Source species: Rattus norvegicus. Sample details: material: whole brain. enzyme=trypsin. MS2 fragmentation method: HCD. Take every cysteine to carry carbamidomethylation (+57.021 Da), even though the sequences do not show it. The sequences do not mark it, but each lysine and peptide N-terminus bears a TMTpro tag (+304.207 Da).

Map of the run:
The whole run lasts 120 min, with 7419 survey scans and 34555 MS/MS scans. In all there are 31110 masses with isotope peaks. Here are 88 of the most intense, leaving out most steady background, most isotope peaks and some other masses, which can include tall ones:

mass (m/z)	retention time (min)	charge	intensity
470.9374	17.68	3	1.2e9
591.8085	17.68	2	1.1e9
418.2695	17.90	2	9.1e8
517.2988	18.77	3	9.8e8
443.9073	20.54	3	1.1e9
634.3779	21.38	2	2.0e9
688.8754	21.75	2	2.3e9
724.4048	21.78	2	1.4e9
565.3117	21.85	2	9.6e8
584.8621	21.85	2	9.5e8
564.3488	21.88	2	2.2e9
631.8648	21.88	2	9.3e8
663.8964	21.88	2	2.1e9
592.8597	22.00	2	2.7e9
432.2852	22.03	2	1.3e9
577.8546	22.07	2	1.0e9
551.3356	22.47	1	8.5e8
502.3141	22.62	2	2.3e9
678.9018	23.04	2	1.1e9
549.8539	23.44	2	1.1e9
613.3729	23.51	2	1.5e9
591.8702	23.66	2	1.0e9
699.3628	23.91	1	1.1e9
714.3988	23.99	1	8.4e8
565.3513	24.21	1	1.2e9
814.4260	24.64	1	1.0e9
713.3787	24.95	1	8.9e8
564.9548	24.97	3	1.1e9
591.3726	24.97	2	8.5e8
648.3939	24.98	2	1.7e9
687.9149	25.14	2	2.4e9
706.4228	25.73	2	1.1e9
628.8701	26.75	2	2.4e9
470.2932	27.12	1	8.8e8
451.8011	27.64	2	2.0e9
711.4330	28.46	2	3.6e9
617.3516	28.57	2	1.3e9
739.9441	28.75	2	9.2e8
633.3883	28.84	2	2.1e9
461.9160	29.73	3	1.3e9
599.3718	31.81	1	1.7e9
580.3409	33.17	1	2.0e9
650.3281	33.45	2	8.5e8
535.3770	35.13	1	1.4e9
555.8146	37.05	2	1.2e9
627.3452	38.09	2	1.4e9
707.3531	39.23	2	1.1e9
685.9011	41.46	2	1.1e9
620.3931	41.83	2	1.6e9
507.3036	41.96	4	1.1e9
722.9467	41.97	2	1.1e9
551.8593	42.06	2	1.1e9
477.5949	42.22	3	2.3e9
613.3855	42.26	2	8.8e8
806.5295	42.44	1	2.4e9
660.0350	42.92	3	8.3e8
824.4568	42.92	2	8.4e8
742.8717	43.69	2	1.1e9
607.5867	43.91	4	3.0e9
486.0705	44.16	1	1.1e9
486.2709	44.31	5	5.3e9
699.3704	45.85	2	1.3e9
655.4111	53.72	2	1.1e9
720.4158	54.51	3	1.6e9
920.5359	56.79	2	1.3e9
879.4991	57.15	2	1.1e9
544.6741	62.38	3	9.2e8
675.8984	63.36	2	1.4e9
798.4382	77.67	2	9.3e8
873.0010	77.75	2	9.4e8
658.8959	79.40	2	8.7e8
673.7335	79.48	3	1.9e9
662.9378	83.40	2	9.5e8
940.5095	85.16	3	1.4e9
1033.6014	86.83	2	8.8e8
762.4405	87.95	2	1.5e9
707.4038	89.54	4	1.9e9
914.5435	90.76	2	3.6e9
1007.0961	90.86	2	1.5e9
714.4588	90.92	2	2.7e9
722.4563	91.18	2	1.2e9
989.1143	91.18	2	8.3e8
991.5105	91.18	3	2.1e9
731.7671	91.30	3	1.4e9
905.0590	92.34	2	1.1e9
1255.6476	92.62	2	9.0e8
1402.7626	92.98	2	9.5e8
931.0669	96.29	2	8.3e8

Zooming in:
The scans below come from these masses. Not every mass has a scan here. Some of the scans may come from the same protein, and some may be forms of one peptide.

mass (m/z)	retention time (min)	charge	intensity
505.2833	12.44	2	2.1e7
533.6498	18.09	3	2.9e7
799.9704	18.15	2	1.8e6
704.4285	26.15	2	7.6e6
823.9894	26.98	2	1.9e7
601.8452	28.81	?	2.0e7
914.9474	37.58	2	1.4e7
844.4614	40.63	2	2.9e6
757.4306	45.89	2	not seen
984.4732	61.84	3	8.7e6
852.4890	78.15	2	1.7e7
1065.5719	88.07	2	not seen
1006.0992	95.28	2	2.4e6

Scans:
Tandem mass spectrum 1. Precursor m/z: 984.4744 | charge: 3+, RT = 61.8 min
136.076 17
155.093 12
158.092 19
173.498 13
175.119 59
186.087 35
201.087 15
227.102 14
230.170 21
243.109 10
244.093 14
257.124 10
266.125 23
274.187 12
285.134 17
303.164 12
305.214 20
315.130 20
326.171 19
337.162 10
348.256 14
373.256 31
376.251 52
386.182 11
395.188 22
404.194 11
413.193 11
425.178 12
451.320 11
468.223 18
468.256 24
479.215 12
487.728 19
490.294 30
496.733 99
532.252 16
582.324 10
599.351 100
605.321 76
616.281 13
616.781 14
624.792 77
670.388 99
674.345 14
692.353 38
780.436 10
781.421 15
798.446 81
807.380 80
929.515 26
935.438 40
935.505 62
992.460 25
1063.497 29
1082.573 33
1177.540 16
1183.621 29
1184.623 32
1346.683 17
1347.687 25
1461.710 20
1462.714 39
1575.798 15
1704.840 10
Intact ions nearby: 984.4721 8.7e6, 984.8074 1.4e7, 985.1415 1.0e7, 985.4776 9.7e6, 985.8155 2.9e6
Candidates:
1. ANDSDQGANAEIDYTFHQAPEVVR	high, 99%
From: Protocadherin 1 (Pcdh1, A0A8I5XVV3)
Peaks accounted for: y_1+ (175.119), y_2+ (274.187), y_3+ (373.256), y_5+ (599.351), y_6+ (670.388), y_7+ (798.446), y_8+ (935.505), y_8++ (468.256), y_9+ (1082.573), y_10+ (1183.621), y_11+ (1346.683), y_12+ (1461.710), b_1+ (376.251), b_2+ (490.294), b_3+ (605.321), b_4+ (692.353), b_5+ (807.380), b_6+ (935.438), b_7+ (992.460), b_8+ (1063.497), b_9+ (1177.540), y_1-NH3+ (158.092), y_5-NH3+ (582.324), y_7-H2O+ (780.436), y_7-NH3+ (781.421), b_4-H2O+ (674.345), a_1+ (348.256), internal QG (186.087), internal AE (201.087), internal PE (227.102), internal GAN (243.109), internal DQ (244.093), internal QGA (257.124), internal HQ (266.125), internal FH (285.134), internal NAE (315.130), internal PEV (326.171), internal HQA (337.162), internal TFH (386.182), internal FHQ (413.193), immonium Y (136.076), whole tag (305.214), y_10+ M+1 (1184.623), y_11+ M+1 (1347.687)

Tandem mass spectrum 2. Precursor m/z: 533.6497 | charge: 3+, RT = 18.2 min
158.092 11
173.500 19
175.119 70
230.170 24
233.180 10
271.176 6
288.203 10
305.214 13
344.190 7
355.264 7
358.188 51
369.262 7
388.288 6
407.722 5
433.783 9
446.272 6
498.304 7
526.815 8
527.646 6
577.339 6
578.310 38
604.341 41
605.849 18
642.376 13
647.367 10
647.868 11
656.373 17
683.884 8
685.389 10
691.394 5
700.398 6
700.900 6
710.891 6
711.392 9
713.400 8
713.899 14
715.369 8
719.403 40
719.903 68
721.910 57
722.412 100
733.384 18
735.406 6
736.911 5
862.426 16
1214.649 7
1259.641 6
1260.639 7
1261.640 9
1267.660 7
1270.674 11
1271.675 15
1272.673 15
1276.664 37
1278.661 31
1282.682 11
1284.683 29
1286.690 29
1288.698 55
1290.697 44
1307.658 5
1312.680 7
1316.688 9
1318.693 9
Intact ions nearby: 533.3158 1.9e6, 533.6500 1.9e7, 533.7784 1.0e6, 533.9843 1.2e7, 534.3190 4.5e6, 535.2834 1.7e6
Candidates:
1. KEEGTGTLR	high, 99%
From: Talin 2 (Tln2, D3ZA84)
Peaks accounted for: y_1+ (175.119), y_2+ (288.203), y_4+ (446.272), y_6+ (604.341), y_7+ (733.384), y_8+ (862.426), b_1++ (369.262), b_2++ (433.783), b_3++ (498.304), b_4++ (526.815), b_5++ (577.339), b_6++ (605.849), b_7++ (656.373), y_1-NH3+ (158.092), y_2-NH3+ (271.176), y_7-H2O+ (715.369), y_7-H2O++ (358.188), b_7-H2O++ (647.367), precursor-H2O+++ (527.646), whole tag (305.214), b_7-H2O++ M+1 (647.868)

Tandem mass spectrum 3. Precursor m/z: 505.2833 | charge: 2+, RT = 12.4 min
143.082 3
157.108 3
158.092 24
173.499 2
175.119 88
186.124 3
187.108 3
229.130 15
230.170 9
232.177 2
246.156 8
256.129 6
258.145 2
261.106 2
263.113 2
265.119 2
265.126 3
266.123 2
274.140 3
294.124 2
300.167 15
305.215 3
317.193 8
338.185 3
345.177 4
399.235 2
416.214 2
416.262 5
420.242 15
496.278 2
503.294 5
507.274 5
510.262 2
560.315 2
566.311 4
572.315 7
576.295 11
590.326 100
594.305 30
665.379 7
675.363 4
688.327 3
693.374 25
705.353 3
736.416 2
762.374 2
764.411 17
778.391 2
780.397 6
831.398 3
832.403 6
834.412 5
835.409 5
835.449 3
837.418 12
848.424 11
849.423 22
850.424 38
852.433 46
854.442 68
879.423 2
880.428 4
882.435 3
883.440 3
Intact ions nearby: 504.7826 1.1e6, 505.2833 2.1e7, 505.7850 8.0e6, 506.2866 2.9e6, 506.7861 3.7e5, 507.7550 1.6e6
Candidates:
1. DSSVAAR	high, 99%
From: Cleavage and polyadenylation specificity factor subunit 5 (Nudt21, Q4KM65)
Peaks accounted for: y_1+ (175.119), y_2+ (246.156), y_3+ (317.193), y_4+ (416.262), y_5+ (503.294), y_6+ (590.326), b_1+ (420.242), b_2+ (507.274), b_3+ (594.305), b_4+ (693.374), b_5+ (764.411), b_6+ (835.449), y_1-H2O+ (157.108), y_1-NH3+ (158.092), y_2-NH3+ (229.130), y_3-NH3+ (300.167), y_4-NH3+ (399.235), y_6-H2O+ (572.315), b_3-H2O+ (576.295), b_4-H2O+ (675.363), a_3+ (566.311), a_4+ (665.379), a_5+ (736.416), precursor-H2O++ (496.278), internal AA (143.082), internal SV (187.108), internal SSV-H2O (256.129), internal SVA (258.145), internal SSV (274.140), internal SSVA (345.177), whole tag (305.215)

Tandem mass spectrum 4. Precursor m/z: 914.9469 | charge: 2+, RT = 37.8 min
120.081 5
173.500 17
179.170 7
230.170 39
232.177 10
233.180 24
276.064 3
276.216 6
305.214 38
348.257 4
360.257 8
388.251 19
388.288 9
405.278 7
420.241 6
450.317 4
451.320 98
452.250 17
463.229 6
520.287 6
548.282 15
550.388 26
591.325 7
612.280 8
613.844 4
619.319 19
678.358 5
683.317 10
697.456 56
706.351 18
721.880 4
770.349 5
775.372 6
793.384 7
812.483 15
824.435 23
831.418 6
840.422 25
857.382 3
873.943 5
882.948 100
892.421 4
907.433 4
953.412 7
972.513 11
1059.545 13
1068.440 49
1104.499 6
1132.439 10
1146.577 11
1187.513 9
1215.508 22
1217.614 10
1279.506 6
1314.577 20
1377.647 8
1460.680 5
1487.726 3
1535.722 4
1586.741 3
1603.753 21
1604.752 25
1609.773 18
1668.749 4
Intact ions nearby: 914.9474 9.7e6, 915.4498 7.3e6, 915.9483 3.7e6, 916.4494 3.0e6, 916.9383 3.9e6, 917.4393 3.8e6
Candidates:
1. M[Oxidation]CASSCDFVK	high, 99%
From: Lymphocyte antigen 6H (Ly6h, F1LNW6)
Peaks accounted for: y_1+ (451.320), y_2+ (550.388), y_3+ (697.456), y_4+ (812.483), y_5+ (972.513), y_6+ (1059.545), y_7+ (1146.577), y_8+ (1217.614), y_9+ (1377.647), b_1+ (452.250), b_2+ (612.280), b_3+ (683.317), b_4+ (770.349), b_5+ (857.382), b_7+ (1132.439), b_8+ (1279.506), b_2-CH4SO+ (548.282), b_3-CH4SO+ (619.319), b_4-CH4SO+ (706.351), b_5-CH4SO+ (793.384), b_6-CH4SO+ (953.412), b_7-CH4SO+ (1068.440), b_8-CH4SO+ (1215.508), b_9-CH4SO+ (1314.577), precursor-CH4SO++ (882.948), immonium F (120.081), whole tag (305.214)

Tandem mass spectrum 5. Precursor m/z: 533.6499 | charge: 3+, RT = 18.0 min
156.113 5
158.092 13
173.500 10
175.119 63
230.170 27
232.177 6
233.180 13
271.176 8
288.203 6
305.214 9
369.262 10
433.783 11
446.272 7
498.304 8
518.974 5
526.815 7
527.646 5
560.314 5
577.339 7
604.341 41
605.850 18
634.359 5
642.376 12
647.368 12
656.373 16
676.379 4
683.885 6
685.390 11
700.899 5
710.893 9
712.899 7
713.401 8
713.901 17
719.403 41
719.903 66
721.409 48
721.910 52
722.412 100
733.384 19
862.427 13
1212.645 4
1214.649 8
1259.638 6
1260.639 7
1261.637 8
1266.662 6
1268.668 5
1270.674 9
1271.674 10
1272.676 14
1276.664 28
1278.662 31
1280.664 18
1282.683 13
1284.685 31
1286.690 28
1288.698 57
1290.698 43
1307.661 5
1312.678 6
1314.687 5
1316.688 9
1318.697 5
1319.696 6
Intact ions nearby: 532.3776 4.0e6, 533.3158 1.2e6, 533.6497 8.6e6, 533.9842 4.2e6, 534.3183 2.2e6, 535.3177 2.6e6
Same precursor as scan 2 and at about the same time. Shared peaks include scan 2's b_6++, b_7++, y_1+, y_2+, y_4+, y_6+, y_7+ and y_8+.
Candidates:
1. KEEGTGTLR	high, 99%
From: Talin 2 (Tln2, D3ZA84)
Peaks accounted for: y_1+ (175.119), y_2+ (288.203), y_4+ (446.272), y_6+ (604.341), y_7+ (733.384), y_8+ (862.427), b_1++ (369.262), b_2++ (433.783), b_3++ (498.304), b_4++ (526.815), b_5++ (577.339), b_6++ (605.850), b_7++ (656.373), y_1-NH3+ (158.092), y_2-NH3+ (271.176), b_7-H2O++ (647.368), precursor-H2O+++ (527.646), whole tag (305.214)

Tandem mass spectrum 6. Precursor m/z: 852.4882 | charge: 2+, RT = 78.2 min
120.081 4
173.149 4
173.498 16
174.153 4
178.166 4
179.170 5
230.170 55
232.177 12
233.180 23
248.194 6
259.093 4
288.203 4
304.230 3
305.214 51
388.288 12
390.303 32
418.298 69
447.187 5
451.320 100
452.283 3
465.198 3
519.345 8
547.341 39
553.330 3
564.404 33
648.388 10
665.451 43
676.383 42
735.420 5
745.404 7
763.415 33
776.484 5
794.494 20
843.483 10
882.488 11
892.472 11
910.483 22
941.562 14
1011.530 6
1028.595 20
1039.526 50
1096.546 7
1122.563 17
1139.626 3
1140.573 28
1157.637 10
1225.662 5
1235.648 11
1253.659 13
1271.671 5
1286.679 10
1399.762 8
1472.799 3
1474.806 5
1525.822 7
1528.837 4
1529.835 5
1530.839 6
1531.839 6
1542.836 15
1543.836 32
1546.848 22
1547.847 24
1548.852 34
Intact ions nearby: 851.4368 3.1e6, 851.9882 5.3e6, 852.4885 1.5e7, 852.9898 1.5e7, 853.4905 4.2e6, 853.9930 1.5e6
Candidates:
1. LEESFETLK	high, 99%
From: Transmembrane and coiled-coil domain family 1 (Tmcc1, D3ZH14)
Peaks accounted for: y_1+ (451.320), y_2+ (564.404), y_3+ (665.451), y_4+ (794.494), y_5+ (941.562), y_6+ (1028.595), y_7+ (1157.637), y_8+ (1286.679), b_1+ (418.298), b_2+ (547.341), b_3+ (676.383), b_4+ (763.415), b_5+ (910.483), b_6+ (1039.526), b_7+ (1140.573), b_8+ (1253.659), y_4-H2O+ (776.484), y_7-H2O+ (1139.626), b_4-H2O+ (745.404), b_5-H2O+ (892.472), b_7-H2O+ (1122.563), b_8-H2O+ (1235.648), a_1+ (390.303), a_2+ (519.345), a_3+ (648.388), a_4+ (735.420), a_5+ (882.488), a_6+ (1011.530), a_8+ (1225.662), precursor-H2O++ (843.483), internal EE (259.093), internal SFET (465.198), immonium F (120.081), whole tag (305.214)

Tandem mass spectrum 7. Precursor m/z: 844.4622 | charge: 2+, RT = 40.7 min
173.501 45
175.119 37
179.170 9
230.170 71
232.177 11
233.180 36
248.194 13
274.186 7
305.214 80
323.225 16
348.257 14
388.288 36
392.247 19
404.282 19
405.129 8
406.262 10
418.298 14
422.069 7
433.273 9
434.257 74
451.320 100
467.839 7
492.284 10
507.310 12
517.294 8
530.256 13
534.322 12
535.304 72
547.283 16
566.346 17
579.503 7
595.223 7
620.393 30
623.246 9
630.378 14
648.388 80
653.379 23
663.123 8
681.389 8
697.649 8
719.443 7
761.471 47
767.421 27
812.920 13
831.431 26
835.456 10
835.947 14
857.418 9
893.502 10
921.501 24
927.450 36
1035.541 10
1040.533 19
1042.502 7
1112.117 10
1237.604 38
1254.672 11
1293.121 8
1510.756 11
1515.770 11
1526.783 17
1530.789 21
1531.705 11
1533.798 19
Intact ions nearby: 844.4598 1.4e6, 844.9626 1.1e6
Candidates:
1. ETILCNSDK	high, 99%
From: Calsyntenin-2 (Clstn2, Q8VDA1)
Peaks accounted for: y_1+ (451.320), y_2+ (566.346), y_3+ (653.379), y_4+ (767.421), y_5+ (927.450), y_6+ (1040.533), y_8+ (1254.672), b_1+ (434.257), b_2+ (535.304), b_3+ (648.388), b_4+ (761.471), b_5+ (921.501), b_6+ (1035.541), b_8+ (1237.604), b_2-H2O+ (517.294), b_3-H2O+ (630.378), a_1+ (406.262), a_2+ (507.310), a_3+ (620.393), a_5+ (893.502), precursor-H2O++ (835.456), precursor-NH3++ (835.947), whole tag (305.214)

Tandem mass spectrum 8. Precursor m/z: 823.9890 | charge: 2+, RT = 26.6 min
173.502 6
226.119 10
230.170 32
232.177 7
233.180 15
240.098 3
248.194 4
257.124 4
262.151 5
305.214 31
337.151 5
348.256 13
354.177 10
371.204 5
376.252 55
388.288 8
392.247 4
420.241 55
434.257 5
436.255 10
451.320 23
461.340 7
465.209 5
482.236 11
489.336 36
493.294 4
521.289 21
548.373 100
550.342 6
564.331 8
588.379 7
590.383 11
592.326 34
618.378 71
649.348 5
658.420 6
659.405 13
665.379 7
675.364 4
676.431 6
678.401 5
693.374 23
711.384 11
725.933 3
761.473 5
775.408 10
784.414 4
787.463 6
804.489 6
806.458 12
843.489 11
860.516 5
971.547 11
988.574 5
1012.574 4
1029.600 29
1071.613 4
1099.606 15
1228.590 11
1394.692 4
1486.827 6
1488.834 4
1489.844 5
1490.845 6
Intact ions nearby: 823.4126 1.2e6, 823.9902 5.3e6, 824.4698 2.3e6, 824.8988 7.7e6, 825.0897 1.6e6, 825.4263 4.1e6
Candidates:
1. AIEPQQQPK	high, 99%
From: NADH dehydrogenase [ubiquinone] 1 alpha subcomplex assembly factor 4 (Ndufaf4, Q9NQR8)
Peaks accounted for: y_1+ (451.320), y_2+ (548.373), y_3+ (676.431), y_4+ (804.489), y_6+ (1029.600), b_1+ (376.252), b_2+ (489.336), b_3+ (618.378), b_5+ (843.489), b_6+ (971.547), b_7+ (1099.606), y_3-H2O+ (658.420), y_3-NH3+ (659.405), y_4-NH3+ (787.463), y_6-NH3+ (1012.574), a_1+ (348.256), a_2+ (461.340), a_3+ (590.383), a_7+ (1071.613), internal PQ (226.119), internal QQ (257.124), internal PQQ (354.177), internal PQQQ (482.236), whole tag (305.214)

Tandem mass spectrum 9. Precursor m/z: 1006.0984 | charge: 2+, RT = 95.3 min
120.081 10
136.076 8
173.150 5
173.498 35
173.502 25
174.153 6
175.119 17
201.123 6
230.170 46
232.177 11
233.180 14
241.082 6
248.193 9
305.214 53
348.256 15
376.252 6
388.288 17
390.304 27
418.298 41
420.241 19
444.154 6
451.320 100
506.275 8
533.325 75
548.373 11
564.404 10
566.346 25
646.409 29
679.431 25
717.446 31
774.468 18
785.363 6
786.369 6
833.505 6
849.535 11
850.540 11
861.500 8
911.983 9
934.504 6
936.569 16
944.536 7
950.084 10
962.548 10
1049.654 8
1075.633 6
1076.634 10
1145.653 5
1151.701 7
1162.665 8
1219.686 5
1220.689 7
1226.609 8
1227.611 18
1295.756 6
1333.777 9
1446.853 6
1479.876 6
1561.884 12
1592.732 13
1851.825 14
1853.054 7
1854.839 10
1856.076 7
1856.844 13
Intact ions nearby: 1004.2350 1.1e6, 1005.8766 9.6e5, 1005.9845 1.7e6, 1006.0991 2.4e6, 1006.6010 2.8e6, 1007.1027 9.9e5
Candidates:
1. IDLAGSTLSGILDK	high, 99%
From: SH3 domain-containing kinase-binding protein 1 (Sh3kbp1, Q925Q9)
Peaks accounted for: y_1+ (451.320), y_2+ (566.346), y_3+ (679.431), y_5+ (849.535), y_6+ (936.569), y_7+ (1049.654), b_1+ (418.298), b_2+ (533.325), b_3+ (646.409), b_4+ (717.446), b_5+ (774.468), b_6+ (861.500), b_7+ (962.548), b_8+ (1075.633), b_9+ (1162.665), b_10+ (1219.686), b_7-H2O+ (944.536), a_1+ (390.304), a_6+ (833.505), internal LS (201.123), whole tag (305.214), y_5+ M+1 (850.540), b_10+ M+1 (1220.689)

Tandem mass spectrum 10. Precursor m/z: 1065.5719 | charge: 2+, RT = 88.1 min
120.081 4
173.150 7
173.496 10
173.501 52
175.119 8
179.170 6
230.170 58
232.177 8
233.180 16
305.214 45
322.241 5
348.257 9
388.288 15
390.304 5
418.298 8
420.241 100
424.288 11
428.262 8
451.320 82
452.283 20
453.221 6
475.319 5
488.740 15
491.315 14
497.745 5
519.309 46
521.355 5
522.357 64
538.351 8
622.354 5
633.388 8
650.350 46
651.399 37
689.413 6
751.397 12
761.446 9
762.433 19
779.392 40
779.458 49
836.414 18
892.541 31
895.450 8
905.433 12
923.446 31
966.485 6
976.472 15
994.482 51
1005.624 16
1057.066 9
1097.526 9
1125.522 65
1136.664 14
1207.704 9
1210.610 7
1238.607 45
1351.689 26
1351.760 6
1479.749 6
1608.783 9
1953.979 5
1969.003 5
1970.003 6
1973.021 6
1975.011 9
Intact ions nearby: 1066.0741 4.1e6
Candidates:
1. DVMEGSAMLIQEAK	high, 99%
From: Talin 2 (Tln2, D3ZA84)
Peaks accounted for: y_1+ (451.320), y_2+ (522.357), y_3+ (651.399), y_4+ (779.458), y_5+ (892.541), y_6+ (1005.624), y_7+ (1136.664), y_8+ (1207.704), y_10+ (1351.760), b_1+ (420.241), b_2+ (519.309), b_3+ (650.350), b_4+ (779.392), b_5+ (836.414), b_6+ (923.446), b_7+ (994.482), b_8+ (1125.522), b_9+ (1238.607), b_10+ (1351.689), b_11+ (1479.749), b_12+ (1608.783), y_3-H2O+ (633.388), y_4-H2O+ (761.446), y_4-NH3+ (762.433), b_6-H2O+ (905.433), b_7-H2O+ (976.472), a_2+ (491.315), a_3+ (622.354), a_4+ (751.397), a_6+ (895.450), a_7+ (966.485), a_8+ (1097.526), a_9+ (1210.610), precursor-NH3++ (1057.066), whole tag (305.214)

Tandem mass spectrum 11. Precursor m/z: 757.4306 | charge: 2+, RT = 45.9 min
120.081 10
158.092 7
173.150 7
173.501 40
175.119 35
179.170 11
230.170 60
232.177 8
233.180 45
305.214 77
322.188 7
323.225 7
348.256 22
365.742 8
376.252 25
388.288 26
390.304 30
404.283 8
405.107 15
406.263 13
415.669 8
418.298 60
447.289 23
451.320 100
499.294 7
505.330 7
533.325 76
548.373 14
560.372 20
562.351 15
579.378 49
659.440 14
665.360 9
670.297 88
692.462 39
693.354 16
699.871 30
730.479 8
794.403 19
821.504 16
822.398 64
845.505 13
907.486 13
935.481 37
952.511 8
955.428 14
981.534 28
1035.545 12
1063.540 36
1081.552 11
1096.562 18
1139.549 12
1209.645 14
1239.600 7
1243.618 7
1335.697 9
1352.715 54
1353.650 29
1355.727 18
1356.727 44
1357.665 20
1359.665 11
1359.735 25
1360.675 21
Candidates:
1. IDCELQK	medium, 80%
2. LDCELQK	very low, 20%
The sequence fits with Ile and with Leu.
From: Calsyntenin-2 (Clstn2, Q8VDA1) (or a close relative)
Peaks accounted for (best match): y_1+ (451.320), y_2+ (579.378), y_3+ (692.462), y_4+ (821.504), y_5+ (981.534), y_6+ (1096.562), b_1+ (418.298), b_2+ (533.325), b_3+ (693.354), b_4+ (822.398), b_5+ (935.481), b_6+ (1063.540), y_2-NH3+ (562.351), a_1+ (390.304), a_2+ (505.330), a_3+ (665.360), a_4+ (794.403), a_5+ (907.486), a_6+ (1035.545), internal DCE (405.107), whole tag (305.214)

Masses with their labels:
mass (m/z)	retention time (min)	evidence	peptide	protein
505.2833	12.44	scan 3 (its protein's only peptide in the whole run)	DSSVAAR	Nudt21 (rests on one peptide)
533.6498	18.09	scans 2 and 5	KEEGTGTLR	Tln2
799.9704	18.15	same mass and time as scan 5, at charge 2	KEEGTGTLR	Tln2
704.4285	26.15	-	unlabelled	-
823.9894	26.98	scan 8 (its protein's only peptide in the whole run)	AIEPQQQPK	Ndufaf4 (rests on one peptide)
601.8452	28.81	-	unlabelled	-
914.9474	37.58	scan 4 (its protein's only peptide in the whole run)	M[Oxidation]CASSCDFVK	Ly6h (rests on one peptide)
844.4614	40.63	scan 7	ETILCNSDK	Clstn2
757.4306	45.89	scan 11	IDCELQK (I or L uncertain)	Clstn2 (or a close relative)
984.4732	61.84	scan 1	ANDSDQGANAEIDYTFHQAPEVVR	Pcdh1
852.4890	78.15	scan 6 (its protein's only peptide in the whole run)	LEESFETLK	Tmcc1 (rests on one peptide)
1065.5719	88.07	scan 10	DVMEGSAMLIQEAK	Tln2
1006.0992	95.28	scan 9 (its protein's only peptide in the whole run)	IDLAGSTLSGILDK	Sh3kbp1 (rests on one peptide)

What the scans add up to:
- Scans 2, 5 and 10: 2 peptides of Talin 2 (Tln2, D3ZA84). These scans cover residues 142-150 and 1161-1174 of its 2559 residues.
- Scans 7 and 11: 2 peptides of Calsyntenin-2 (Clstn2, Q8VDA1). These scans cover residues 114-120 and 400-408 of its 965 residues. 1 of the peptides could also come from a close relative.